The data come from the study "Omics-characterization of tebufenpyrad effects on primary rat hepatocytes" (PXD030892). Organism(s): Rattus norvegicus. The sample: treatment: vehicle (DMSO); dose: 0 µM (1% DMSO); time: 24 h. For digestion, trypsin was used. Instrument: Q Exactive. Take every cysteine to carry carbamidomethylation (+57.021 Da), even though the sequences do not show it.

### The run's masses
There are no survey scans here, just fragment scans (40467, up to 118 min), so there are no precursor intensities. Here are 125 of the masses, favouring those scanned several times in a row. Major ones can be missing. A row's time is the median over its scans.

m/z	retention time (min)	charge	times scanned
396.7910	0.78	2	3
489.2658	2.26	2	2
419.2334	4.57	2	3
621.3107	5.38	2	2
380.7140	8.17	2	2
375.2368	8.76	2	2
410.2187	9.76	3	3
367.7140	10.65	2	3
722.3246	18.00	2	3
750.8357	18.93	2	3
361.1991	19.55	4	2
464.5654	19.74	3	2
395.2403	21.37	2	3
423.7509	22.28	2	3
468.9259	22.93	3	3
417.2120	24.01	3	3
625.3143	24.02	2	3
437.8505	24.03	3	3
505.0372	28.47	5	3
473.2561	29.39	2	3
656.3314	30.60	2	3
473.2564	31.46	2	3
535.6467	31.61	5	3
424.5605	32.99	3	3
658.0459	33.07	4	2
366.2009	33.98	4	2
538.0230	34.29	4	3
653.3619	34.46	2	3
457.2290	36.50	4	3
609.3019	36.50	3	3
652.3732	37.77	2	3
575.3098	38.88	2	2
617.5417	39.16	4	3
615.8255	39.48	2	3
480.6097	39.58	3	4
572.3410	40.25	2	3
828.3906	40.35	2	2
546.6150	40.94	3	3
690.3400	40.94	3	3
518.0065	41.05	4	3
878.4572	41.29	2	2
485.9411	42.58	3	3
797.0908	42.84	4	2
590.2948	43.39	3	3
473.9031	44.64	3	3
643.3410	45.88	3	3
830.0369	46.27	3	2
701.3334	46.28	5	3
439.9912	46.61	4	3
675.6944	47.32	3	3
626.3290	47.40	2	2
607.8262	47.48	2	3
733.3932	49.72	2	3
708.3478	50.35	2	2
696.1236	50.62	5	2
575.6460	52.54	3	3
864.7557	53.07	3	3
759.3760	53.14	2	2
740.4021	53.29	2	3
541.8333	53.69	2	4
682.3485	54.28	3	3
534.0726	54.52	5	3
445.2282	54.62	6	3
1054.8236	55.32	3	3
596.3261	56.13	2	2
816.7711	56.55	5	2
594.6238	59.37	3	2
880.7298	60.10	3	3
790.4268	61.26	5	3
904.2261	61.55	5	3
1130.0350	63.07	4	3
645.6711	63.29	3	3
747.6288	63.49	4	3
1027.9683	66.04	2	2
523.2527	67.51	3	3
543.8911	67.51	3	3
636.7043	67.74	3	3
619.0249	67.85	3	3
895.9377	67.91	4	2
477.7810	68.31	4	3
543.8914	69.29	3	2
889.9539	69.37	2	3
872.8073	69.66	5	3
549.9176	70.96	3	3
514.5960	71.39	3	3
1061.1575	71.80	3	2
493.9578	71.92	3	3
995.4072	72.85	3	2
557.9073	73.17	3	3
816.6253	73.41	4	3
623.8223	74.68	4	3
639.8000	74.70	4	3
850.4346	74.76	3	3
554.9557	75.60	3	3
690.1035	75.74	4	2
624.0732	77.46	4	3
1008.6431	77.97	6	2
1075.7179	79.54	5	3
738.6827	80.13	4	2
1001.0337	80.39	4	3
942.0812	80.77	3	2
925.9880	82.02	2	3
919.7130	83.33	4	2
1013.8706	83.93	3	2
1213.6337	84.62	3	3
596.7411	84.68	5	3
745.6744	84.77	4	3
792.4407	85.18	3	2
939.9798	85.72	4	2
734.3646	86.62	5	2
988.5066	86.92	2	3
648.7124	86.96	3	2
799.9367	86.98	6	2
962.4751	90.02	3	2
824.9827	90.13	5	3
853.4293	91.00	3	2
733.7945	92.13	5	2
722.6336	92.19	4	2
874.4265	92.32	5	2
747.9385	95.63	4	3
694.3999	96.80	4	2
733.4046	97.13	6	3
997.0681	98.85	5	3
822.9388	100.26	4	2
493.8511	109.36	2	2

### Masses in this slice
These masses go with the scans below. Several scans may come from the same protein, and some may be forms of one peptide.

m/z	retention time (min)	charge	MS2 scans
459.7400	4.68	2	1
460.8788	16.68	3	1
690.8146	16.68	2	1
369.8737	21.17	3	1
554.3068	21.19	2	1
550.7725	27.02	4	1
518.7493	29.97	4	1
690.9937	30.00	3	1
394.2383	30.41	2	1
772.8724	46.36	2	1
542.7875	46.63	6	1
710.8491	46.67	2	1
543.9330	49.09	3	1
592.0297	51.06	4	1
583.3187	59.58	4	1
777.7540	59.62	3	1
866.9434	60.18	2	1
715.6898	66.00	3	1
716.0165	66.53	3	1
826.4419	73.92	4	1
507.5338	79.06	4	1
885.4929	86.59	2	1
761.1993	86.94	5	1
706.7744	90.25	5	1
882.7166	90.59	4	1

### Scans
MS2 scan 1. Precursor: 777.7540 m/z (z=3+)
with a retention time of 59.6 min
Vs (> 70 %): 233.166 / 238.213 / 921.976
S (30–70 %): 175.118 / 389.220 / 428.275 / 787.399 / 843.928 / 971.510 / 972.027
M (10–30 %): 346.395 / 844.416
Fragment ions: y1 at 175.118, a2 at 233.166, b3 at 389.220, y3 at 428.275, y13(2+) at 787.399, y14(2+) at 843.928, y16(2+) at 921.976, y17(2+) at 971.510
Peptide call: FIQVGVISWGVVDVCKDPRR via the M+1 peak
Reliability: probable
Source protein: Complement C2 (Q7TP05)

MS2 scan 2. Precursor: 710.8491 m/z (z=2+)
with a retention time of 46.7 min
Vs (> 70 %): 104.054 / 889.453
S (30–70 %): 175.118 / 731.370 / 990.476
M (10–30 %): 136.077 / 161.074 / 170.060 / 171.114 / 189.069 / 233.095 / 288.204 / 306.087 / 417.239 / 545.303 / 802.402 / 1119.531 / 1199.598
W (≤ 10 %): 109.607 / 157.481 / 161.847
Fragment ions: immonium M at 104.054, int GM-CO at 161.074, b2 at 171.114, y1 at 175.118, int GM at 189.069, y2 at 288.204, y3 at 417.239, y4 at 545.303, y5 at 731.370, y7 at 889.453, y9 at 1119.531
Peptide call: LGMETSAWQEIR
Reliability: confident
Source protein: Complement C2 (Q7TP05)

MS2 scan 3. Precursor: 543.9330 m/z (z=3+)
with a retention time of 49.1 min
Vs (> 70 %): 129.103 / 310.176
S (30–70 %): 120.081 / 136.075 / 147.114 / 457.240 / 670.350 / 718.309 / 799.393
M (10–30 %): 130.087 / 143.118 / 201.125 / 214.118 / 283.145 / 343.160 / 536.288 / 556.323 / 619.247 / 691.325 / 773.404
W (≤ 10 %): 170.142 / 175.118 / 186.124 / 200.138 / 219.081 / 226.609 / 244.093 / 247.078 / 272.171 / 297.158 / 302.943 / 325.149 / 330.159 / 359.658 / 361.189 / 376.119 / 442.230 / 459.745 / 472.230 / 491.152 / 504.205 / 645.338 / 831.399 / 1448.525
Fragment ions: immonium F at 120.081, y1-H2O at 129.103, y1-NH3 at 130.087, immonium Y at 136.075, y1 at 147.114, int NV-CO at 186.124, int NV at 214.118, int EN at 244.093, y2 at 310.176, int ENV-H2O at 325.149, int ENV at 343.160, b6(2+) at 359.658, int NVF at 361.189, int DME at 376.119, y3 at 457.240, y4 at 556.323, y5 at 670.350, b6 at 718.309, y6 at 799.393, b7 at 831.399
Peptide call: VKDMEDLENVFYK
Reliability: confident
Source protein: Complement C2 (Q7TP05)

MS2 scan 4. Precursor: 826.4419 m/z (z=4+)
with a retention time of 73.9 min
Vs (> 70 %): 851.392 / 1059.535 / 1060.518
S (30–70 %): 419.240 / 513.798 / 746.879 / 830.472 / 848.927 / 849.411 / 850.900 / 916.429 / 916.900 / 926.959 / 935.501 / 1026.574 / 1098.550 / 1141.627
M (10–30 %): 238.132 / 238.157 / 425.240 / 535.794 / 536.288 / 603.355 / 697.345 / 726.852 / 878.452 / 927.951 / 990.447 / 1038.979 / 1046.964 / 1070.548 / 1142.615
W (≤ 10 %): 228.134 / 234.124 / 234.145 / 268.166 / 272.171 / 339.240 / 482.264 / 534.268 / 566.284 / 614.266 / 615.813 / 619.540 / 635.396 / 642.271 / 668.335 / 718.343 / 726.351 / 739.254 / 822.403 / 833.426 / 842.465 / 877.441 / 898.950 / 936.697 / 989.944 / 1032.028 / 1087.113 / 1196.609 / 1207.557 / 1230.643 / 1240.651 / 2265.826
Fragment ions: y2 at 234.145, int GPL at 268.166, int PLVD at 425.240, y10(2+) at 513.798, b9(2+) at 566.284, y6 at 603.355, b10(2+) at 615.813, b11(2+) at 697.345, b12(2+) at 746.879, y8 at 830.472, b14(2+) at 848.927, b16(2+) at 926.959, y10 at 1026.574, b18(2+) at 1032.028, y11 at 1141.627
Peptide call: KNPREDYLDVYVFGVGPLVDPVNINALASK
Reliability: probable
Source protein: Complement C2 (Q7TP05)

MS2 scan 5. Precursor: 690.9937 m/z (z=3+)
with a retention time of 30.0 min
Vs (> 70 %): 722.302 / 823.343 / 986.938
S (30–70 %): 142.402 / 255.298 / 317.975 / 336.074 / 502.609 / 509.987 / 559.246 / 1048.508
Fragment ions: y4 at 559.246, y5 at 722.302, y6 at 823.343, b9 at 1048.508
Peptide call: VGSQYRLEDTVTYHCSR
Reliability: probable
Source protein: Complement C2 (Q7TP05)

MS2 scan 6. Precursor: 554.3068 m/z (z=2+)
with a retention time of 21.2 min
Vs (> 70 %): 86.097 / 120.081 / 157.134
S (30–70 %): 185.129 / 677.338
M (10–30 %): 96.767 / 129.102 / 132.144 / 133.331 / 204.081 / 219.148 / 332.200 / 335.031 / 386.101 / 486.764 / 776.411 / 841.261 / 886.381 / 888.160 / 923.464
Fragment ions: immonium L/I at 86.097, immonium F at 120.081, y1-H2O at 129.102, a2 at 157.134, b2 at 185.129, b3 at 332.200, y6 at 677.338, y7 at 776.411
Peptide call: ALFVSEEGKK
Reliability: probable
Source protein: Complement C2 (Q7TP05)

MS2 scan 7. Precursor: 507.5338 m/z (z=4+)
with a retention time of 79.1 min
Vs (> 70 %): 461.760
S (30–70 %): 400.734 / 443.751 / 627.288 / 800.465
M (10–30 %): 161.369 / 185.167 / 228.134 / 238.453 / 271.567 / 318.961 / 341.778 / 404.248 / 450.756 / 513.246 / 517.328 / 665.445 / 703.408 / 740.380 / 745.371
Fragment ions: int IN at 228.134, y6(2+) at 400.734, y3 at 404.248, b4 at 513.246, y4 at 517.328, b5 at 627.288, y5 at 703.408, b6 at 740.380, y6 at 800.465
Peptide call: DFHINLFQVLPWLKEK
Reliability: probable
Source protein: Complement C2 (Q7TP05)

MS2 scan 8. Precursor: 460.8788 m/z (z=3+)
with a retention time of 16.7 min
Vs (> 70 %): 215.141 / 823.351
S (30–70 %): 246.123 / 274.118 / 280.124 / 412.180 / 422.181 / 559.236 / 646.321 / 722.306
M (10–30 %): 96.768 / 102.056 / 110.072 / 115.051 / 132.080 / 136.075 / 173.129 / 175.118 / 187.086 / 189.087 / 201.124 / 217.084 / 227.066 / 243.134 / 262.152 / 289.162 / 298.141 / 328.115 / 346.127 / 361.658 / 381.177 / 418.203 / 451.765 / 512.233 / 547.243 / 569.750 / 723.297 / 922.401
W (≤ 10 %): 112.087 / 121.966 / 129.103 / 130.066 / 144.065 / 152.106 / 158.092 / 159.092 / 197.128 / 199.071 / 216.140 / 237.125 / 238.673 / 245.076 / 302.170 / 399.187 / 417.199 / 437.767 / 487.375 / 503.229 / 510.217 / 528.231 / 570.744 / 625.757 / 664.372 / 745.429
Compared with scan 5, this peptide measures about 690.34 Da lighter. The peaks in common include that scan's y4, y5 and y6.
Fragment ions: immonium E at 102.056, immonium H at 110.072, immonium R-NH3 at 112.087, immonium Y at 136.075, y1-NH3 at 158.092, int TV-CO at 173.129, y1 at 175.118, int DT-CO at 189.087, int DT-H2O at 199.071, int TV at 201.124, a2 at 215.141, int DT at 217.084, int ED-H2O at 227.066, b2 at 243.134, int ED at 245.076, y2 at 262.152, y4(2+) at 280.124, int TVT at 302.170, int EDT-H2O at 328.115, int EDT at 346.127, y5(2+) at 361.658, y6(2+) at 412.180, int DTVT at 417.199, y3 at 422.181, y8-H2O(2+) at 503.229, y8(2+) at 512.233, y4 at 559.236, y9(2+) at 569.750, y10-NH3(2+) at 625.757, y5 at 722.306, y6 at 823.351
Peptide call: LEDTVTYHCSR
Reliability: confident
Source protein: Complement C2 (Q7TP05)

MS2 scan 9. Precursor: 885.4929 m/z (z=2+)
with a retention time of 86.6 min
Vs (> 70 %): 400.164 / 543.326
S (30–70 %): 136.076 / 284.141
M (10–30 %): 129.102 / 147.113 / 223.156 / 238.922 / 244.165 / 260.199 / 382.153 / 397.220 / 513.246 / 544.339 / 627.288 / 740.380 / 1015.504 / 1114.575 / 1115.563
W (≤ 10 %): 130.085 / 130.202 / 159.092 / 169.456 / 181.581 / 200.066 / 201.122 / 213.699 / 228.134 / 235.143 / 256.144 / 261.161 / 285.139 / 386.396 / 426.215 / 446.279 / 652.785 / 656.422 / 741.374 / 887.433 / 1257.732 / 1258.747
Against scan 7, the neutral mass is about 257.13 Da lighter. The peaks in common include scan 7's b4, b5 and b6. Shifted by that mass: scan 7's y3 to 147.113 (y1 here), y4 to 260.199 (y2 here), y5 to 446.279 (y3 here), y6 to 543.326 (y4 here).
Fragment ions: y1-H2O at 129.102, y1-NH3 at 130.085, y1 at 147.113, immonium W at 159.092, int IN at 228.134, int PW-CO at 256.144, y2 at 260.199, int LF at 261.161, int PW at 284.141, b3-H2O at 382.153, b3 at 400.164, y3 at 446.279, b4 at 513.246, y4 at 543.326, b5 at 627.288, y5 at 656.422, b6 at 740.380, b7 at 887.433, b8 at 1015.504, b9 at 1114.575, y10 at 1257.732
Peptide call: DFHINLFQVLPWLK
Reliability: confident
Source protein: Complement C2 (Q7TP05)

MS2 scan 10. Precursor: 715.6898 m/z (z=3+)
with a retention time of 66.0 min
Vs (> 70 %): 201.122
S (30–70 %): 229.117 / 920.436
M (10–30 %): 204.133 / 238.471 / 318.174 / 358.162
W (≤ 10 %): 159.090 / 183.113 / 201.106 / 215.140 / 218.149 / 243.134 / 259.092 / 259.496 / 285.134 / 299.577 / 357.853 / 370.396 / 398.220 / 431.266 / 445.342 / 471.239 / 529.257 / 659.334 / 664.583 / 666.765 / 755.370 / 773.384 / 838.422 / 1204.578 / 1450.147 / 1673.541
Fragment ions: a2 at 201.122, y2 at 204.133, int LE-CO at 215.140, b2 at 229.117, int LE at 243.134, int EE at 259.092, int FH at 285.134, y3 at 318.174, b3 at 358.162, int LFH at 398.220, y4 at 431.266, b4 at 471.239, y9(2+) at 529.257, y11(2+) at 659.334, y13(2+) at 773.384, y8 at 920.436, y10 at 1204.578
Peptide call: DLEIEEVLFHPNYDINGK
Reliability: confident
Source protein: Complement C2 (Q7TP05)

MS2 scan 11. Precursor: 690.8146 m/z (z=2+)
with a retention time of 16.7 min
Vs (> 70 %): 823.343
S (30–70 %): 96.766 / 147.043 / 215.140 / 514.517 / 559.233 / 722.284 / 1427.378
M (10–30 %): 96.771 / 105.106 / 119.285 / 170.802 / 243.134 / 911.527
The same neutral mass as scan 8, in a different charge state and at about the same time. Recurring here: scan 8's b2, y4 and y6.
Fragment ions: a2 at 215.140, b2 at 243.134, y4 at 559.233, y6 at 823.343
Peptide call: LEDTVTYHCSR
Reliability: probable
Source protein: Complement C2 (Q7TP05)

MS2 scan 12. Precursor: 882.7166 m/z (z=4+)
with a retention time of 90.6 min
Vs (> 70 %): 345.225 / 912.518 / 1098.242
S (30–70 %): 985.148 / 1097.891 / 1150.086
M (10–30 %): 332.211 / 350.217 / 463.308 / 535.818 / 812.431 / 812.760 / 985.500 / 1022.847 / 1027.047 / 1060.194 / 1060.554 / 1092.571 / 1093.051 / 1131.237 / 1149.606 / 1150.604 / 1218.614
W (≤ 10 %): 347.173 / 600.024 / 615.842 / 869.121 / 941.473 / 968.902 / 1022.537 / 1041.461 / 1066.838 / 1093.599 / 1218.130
Fragment ions: b3-H2O at 332.211, y3 at 345.225, b3 at 350.217, b4 at 463.308, y9(2+) at 535.818, b11(2+) at 615.842, y22(3+) at 812.431, y22(3+) isotope at 812.760, y24(3+) at 869.121, y16(2+) at 912.518, y28(3+) at 1022.537, y19(2+) at 1027.047, y29(3+) at 1060.194, y20(2+) at 1092.571, b10 at 1093.599, y30(3+) at 1097.891, y21(2+) at 1149.606, y22(2+) at 1218.130
Peptide call: HVIIIMTDGLHNMGGDPVTVIEDIRDLLDIGR
Reliability: probable
Source protein: Complement C2 (Q7TP05)

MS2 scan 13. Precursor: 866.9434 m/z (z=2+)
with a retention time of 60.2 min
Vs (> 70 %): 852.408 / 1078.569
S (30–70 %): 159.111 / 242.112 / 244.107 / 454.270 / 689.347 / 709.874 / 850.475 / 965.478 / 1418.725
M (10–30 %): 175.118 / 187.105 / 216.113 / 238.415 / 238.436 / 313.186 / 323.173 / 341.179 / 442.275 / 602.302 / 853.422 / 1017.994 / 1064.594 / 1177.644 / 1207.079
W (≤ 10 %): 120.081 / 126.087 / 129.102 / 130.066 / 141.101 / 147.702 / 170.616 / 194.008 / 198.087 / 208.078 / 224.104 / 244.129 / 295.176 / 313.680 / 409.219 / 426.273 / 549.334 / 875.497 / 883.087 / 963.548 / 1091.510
Fragment ions: int SV-CO at 159.111, y1 at 175.118, int SV at 187.105, a2 at 216.113, int PGS-H2O at 224.104, int PGS at 242.112, b2 at 244.107, int GSV at 244.129, int PGSV at 341.179, y4 at 442.275, y5 at 602.302, y6 at 689.347, y13(2+) at 709.874, y7 at 852.408, y8 at 965.478, y9 at 1078.569, y10 at 1177.644, y13 at 1418.725
Peptide call: GWAPGSVLIYSCPLGR
Reliability: confident
Source protein: Complement C2 (Q7TP05)

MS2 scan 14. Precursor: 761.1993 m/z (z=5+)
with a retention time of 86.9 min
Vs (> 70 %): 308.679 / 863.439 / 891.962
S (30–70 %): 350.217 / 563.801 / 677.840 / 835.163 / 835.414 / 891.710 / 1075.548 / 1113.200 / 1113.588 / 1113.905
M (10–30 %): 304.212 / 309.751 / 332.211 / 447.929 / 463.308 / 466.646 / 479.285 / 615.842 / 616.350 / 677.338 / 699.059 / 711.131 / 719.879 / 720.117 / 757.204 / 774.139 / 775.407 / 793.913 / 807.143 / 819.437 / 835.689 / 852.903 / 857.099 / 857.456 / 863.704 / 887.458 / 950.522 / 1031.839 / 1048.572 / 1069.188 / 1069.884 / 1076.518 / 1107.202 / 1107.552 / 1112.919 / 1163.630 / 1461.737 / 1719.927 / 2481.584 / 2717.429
Fragment ions: y5(2+) at 308.679, b3-H2O at 332.211, b3 at 350.217, y11(3+) at 447.929, b4 at 463.308, y8(2+) at 479.285, b11(2+) at 615.842, y5 at 616.350, y18(3+) at 699.059, y12-H2O(2+) at 719.879, precursor-NH3(5+) at 757.204, y21(3+) at 775.407, b16(2+) at 852.903, y23(3+) at 857.099
Peptide call: HVIIIMTDGLHNMGGDPVTVIEDIRDLLDIGRDR via the M+3 peak
Reliability: possible
Source protein: Complement C2 (Q7TP05), if the peptide is right

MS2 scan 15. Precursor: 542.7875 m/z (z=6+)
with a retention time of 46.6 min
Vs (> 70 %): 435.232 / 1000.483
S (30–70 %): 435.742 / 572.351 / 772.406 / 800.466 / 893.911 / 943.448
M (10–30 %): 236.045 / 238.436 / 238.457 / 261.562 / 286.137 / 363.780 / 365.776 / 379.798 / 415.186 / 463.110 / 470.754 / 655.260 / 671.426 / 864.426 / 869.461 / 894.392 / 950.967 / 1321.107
Fragment ions: y8(2+) at 435.232, y9(2+) at 470.754, y7 at 772.406, y8 at 869.461
Peptide call: VIVGDPTSHHGKEFHVEEVLVAPGFNVHAK via the M+2 peak
Reliability: possible
Source protein: Complement C2 (Q7TP05), if the peptide is right

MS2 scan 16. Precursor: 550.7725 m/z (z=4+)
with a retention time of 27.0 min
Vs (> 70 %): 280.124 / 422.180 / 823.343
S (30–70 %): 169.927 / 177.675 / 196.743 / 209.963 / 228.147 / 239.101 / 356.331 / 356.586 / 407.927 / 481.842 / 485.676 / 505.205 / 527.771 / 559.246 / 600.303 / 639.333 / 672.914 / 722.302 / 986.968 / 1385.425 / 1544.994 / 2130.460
Fragment ions: y4(2+) at 280.124, y3 at 422.180, y4 at 559.246, b11(2+) at 639.333, y5 at 722.302, y6 at 823.343
Peptide call: KVGSQYRLEDTVTYHCSR via the M+1 peak
Reliability: probable
Source protein: Complement C2 (Q7TP05)

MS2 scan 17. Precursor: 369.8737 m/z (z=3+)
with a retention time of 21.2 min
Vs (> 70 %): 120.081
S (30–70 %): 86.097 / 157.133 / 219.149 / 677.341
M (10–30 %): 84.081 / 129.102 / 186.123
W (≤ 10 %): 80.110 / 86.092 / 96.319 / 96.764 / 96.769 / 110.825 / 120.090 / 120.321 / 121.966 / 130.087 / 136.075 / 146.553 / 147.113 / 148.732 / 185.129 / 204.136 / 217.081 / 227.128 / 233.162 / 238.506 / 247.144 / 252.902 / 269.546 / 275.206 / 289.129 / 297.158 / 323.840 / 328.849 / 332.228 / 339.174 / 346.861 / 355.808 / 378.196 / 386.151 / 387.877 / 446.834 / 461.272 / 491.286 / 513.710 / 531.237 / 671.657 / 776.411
The same neutral mass as scan 6, in a different charge state and at about the same time. The peaks in common include scan 6's b2, y6 and y7.
Fragment ions: immonium K-NH3 at 84.081, immonium L/I at 86.097, immonium F at 120.081, y1-H2O at 129.102, y1-NH3 at 130.087, y1 at 147.113, a2 at 157.133, b2 at 185.129, int GK at 186.123, int SE at 217.081, int FV-CO at 219.149, int FV at 247.144, y2 at 275.206, y3 at 332.228, y6(2+) at 339.174, y4 at 461.272, y6 at 677.341, y7 at 776.411
Peptide call: ALFVSEEGKK
Reliability: confident
Source protein: Complement C2 (Q7TP05)

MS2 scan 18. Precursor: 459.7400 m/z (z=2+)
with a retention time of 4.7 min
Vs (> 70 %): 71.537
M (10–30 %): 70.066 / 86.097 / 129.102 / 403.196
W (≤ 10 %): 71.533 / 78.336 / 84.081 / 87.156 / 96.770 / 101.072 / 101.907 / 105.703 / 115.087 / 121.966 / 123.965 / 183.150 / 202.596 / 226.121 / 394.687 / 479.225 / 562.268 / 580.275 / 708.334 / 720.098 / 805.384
Fragment ions: immonium P at 70.066, immonium K-NH3 at 84.081, immonium L/I at 86.097, immonium Q at 101.072, y1-H2O at 129.102, a2 at 183.150, y7-NH3(2+) at 394.687, y7(2+) at 403.196, y4 at 479.225, y5-H2O at 562.268, y5 at 580.275, y6 at 708.334, y7 at 805.384
Peptide call: LPQTATCK
Reliability: confident
Source protein: Complement C2 (Q7TP05)

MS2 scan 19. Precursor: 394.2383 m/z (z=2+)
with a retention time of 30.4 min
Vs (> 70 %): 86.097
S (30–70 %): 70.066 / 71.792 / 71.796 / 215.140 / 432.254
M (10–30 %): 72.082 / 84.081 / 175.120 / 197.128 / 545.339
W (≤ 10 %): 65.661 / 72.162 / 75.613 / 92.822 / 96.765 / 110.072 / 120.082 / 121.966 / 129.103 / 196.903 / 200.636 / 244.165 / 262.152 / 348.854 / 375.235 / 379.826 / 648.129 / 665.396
Fragment ions: immonium L/I at 86.097, y1 at 175.120, a2 at 215.140, y2 at 262.152, y3 at 375.235, y4 at 432.254, y5 at 545.339
Peptide call: EILGISR
Reliability: confident
Source protein: Complement C2 (Q7TP05)

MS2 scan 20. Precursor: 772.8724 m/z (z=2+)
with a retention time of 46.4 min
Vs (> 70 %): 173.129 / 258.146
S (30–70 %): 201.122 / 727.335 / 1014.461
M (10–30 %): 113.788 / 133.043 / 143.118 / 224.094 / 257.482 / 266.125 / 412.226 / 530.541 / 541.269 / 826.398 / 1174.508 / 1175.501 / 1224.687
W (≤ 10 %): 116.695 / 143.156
Fragment ions: immonium C(cam) at 133.043, a2 at 173.129, b2 at 201.122, b3 at 258.146, int HQ at 266.125, y3 at 412.226, y4 at 541.269, y5 at 727.335, y6 at 826.398, y8 at 1014.461, y9 at 1174.508, y9 isotope at 1175.501
Peptide call: SLGLCGMVWEHQK
Reliability: probable
Source protein: Complement C2 (Q7TP05)

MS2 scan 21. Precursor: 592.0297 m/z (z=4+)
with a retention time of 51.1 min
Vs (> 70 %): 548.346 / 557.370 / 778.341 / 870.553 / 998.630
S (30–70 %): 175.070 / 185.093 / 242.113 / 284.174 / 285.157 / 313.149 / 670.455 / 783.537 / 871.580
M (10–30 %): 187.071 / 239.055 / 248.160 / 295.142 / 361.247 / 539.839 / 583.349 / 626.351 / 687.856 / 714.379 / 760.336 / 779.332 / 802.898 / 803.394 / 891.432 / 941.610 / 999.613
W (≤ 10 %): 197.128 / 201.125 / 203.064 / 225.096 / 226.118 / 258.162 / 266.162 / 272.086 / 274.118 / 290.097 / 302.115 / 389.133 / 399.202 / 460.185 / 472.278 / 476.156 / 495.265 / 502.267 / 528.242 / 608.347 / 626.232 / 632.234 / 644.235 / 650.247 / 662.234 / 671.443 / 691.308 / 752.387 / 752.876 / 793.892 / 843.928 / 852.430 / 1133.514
Fragment ions: b2 at 175.070, y2-H2O at 266.162, b3-H2O at 272.086, y2 at 284.174, b3 at 290.097, int SDAD at 389.133, y3 at 399.202, int TEKL at 472.278, b5 at 476.156, y4 at 528.242, b6-H2O at 644.235, b6 at 662.234, y11(2+) at 687.856, y5 at 691.308, y12(2+) at 752.387, y6-H2O at 760.336, y6 at 778.341, y13-H2O(2+) at 793.892, y13(2+) at 802.898, y13(2+) isotope at 803.394, y14-NH3(2+) at 843.928, y14(2+) at 852.430, y7 at 891.432, y9 at 1133.514
Peptide call: SSDADWVTEKLNQISYEDHK
Reliability: confident
Source protein: Complement C2 (Q7TP05)
Probably co-isolated: SPGASLLPVLTK (2+, m/z 591.86): b2 at 185.093, b3 at 242.113, y2 at 248.160, b4 at 313.149, y3 at 361.247, y5 at 557.370, b7 at 626.351, y6 at 670.455, y7 at 783.537, y9 at 941.610, y10 at 998.630

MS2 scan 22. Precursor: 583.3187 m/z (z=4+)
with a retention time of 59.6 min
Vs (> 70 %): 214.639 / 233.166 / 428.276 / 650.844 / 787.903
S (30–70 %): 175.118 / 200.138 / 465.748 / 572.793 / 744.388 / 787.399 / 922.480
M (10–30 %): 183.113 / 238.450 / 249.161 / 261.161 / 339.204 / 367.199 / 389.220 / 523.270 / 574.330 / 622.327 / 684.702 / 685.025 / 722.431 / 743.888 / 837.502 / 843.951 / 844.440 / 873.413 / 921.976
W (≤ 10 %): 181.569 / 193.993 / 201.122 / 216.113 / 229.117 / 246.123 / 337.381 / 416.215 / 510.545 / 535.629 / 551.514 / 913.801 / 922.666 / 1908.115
Fragment ions: y1 at 175.118, int IS-H2O at 183.113, int IS at 201.122, y3(2+) at 214.639, a2 at 233.166, b2 at 261.161, b3 at 389.220, y6(2+) at 416.215, y3 at 428.276, y7(2+) at 465.748, y8(2+) at 523.270, y9(2+) at 572.793, y10(2+) at 622.327, y11(2+) at 650.844, y12(2+) at 743.888, y12(2+) isotope at 744.388, y13(2+) at 787.399, y13(2+) isotope at 787.903, y14(2+) at 843.951, y16(2+) at 921.976
Peptide call: FIQVGVISWGVVDVCKDPRR
Reliability: confident
Source protein: Complement C2 (Q7TP05)

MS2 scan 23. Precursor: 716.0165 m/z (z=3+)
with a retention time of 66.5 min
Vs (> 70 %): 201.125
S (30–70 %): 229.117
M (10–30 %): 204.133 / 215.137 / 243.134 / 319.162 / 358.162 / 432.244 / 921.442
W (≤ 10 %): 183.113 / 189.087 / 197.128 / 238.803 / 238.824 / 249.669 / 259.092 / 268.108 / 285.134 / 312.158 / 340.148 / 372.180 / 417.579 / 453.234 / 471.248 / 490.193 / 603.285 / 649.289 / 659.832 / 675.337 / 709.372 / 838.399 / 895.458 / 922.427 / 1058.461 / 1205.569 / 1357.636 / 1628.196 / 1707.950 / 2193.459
Relative to scan 10, the neutral mass is about 0.98 Da heavier. Recurring here: that scan's b2, b3, b4 and y2. Shifted by that mass, divided by the ion's charge: that scan's y3 to 319.162, y4 to 432.244, y10 to 1205.569, y11(2+) to 659.832.
Fragment ions: a2 at 201.125, y2 at 204.133, int LE-CO at 215.137, b2 at 229.117, int LE at 243.134, int EE at 259.092, int FH at 285.134, y3 at 319.162, b3-H2O at 340.148, b3 at 358.162, int EIE at 372.180, y4 at 432.244, b4-H2O at 453.234, b4 at 471.248, int PNYD at 490.193, y10(2+) at 603.285, y11(2+) at 659.832, y12(2+) at 709.372, y14(2+) at 838.399, y8 at 921.442, y10 at 1205.569
Peptide call: DLEIEEVLFHPNYDIN(deam)GK
Reliability: confident
Source protein: Complement C2 (Q7TP05)

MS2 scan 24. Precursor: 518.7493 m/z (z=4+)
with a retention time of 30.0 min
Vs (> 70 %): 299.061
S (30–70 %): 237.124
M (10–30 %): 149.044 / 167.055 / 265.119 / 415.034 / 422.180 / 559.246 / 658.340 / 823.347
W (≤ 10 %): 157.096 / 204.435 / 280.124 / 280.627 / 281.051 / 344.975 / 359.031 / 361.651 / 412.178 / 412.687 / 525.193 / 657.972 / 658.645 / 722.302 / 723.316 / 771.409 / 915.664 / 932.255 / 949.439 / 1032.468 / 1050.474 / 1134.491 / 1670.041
Fragment ions: b2 at 157.096, y4(2+) at 280.124, y4(2+) isotope at 280.627, y5(2+) at 361.651, y6(2+) at 412.178, y3 at 422.180, y4 at 559.246, y16(3+) at 657.972, y5 at 722.302, y6 at 823.347, y15-NH3(2+) at 949.439
Peptide call: VGSQYRLEDTVTYHCSR via the M+1 peak
Reliability: probable
Source protein: Complement C2 (Q7TP05)

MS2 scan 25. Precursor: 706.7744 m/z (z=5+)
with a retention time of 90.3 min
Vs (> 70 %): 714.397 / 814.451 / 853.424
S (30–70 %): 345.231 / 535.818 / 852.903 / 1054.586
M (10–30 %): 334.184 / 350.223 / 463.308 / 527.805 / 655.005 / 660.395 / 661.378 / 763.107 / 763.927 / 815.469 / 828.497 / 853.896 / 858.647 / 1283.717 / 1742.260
Fragment ions: y3 at 345.231, b3 at 350.223, b4 at 463.308, y9(2+) at 535.818, y12(2+) at 714.397, y13(2+) at 763.927, y14(2+) at 814.451, b16(2+) at 852.903
Peptide call: HVIIIMTDGLHNMGGDPVTVIEDIRDLLDIGR via the M+2 peak
Reliability: probable
Source protein: Complement C2 (Q7TP05)

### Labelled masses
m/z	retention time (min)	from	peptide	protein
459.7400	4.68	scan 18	LPQTATCK	Complement C2 (Q7TP05)
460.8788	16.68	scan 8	LEDTVTYHCSR	Complement C2 (Q7TP05)
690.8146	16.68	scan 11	LEDTVTYHCSR	Complement C2 (Q7TP05)
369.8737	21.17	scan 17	ALFVSEEGKK	Complement C2 (Q7TP05)
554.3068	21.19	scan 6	ALFVSEEGKK	Complement C2 (Q7TP05)
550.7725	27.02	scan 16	KVGSQYRLEDTVTYHCSR via the M+1 peak	Complement C2 (Q7TP05)
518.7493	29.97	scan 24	VGSQYRLEDTVTYHCSR via the M+1 peak	Complement C2 (Q7TP05)
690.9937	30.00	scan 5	VGSQYRLEDTVTYHCSR	Complement C2 (Q7TP05)
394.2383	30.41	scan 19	EILGISR	Complement C2 (Q7TP05)
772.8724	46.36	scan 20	SLGLCGMVWEHQK	Complement C2 (Q7TP05)
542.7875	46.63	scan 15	VIVGDPTSHHGKEFHVEEVLVAPGFNVHAK via the M+2 peak (uncertain)	Complement C2 (Q7TP05), if the peptide is right
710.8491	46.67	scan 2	LGMETSAWQEIR	Complement C2 (Q7TP05)
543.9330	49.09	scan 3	VKDMEDLENVFYK	Complement C2 (Q7TP05)
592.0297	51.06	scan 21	SSDADWVTEKLNQISYEDHK	Complement C2 (Q7TP05)
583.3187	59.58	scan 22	FIQVGVISWGVVDVCKDPRR	Complement C2 (Q7TP05)
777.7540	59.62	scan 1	FIQVGVISWGVVDVCKDPRR via the M+1 peak	Complement C2 (Q7TP05)
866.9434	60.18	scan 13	GWAPGSVLIYSCPLGR	Complement C2 (Q7TP05)
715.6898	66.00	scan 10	DLEIEEVLFHPNYDINGK	Complement C2 (Q7TP05)
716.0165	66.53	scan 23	DLEIEEVLFHPNYDIN(deam)GK	Complement C2 (Q7TP05)
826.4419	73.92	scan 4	KNPREDYLDVYVFGVGPLVDPVNINALASK	Complement C2 (Q7TP05)
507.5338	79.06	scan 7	DFHINLFQVLPWLKEK	Complement C2 (Q7TP05)
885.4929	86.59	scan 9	DFHINLFQVLPWLK	Complement C2 (Q7TP05)
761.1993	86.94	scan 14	HVIIIMTDGLHNMGGDPVTVIEDIRDLLDIGRDR via the M+3 peak (uncertain)	Complement C2 (Q7TP05), if the peptide is right
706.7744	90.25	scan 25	HVIIIMTDGLHNMGGDPVTVIEDIRDLLDIGR via the M+2 peak	Complement C2 (Q7TP05)
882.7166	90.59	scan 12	HVIIIMTDGLHNMGGDPVTVIEDIRDLLDIGR	Complement C2 (Q7TP05)

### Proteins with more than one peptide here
- Scans 1, 2, 3, 4, 5, 6, 7, 8, 9, 10, 11, 12, 13, 16, 17, 18, 19, 20, 21, 22, 23, 24 and 25: 17 peptides of Complement C2 (Q7TP05). These scans cover residues 38-53, 174-185, 211-217, 528-545, 681-700, 734-765, 768-797, 807-819, 826-838, 899-916, 961-968, 982-991, 1063-1082 and 1092-1107 of its 1116 residues. Scans 14 and 15 may belong here too.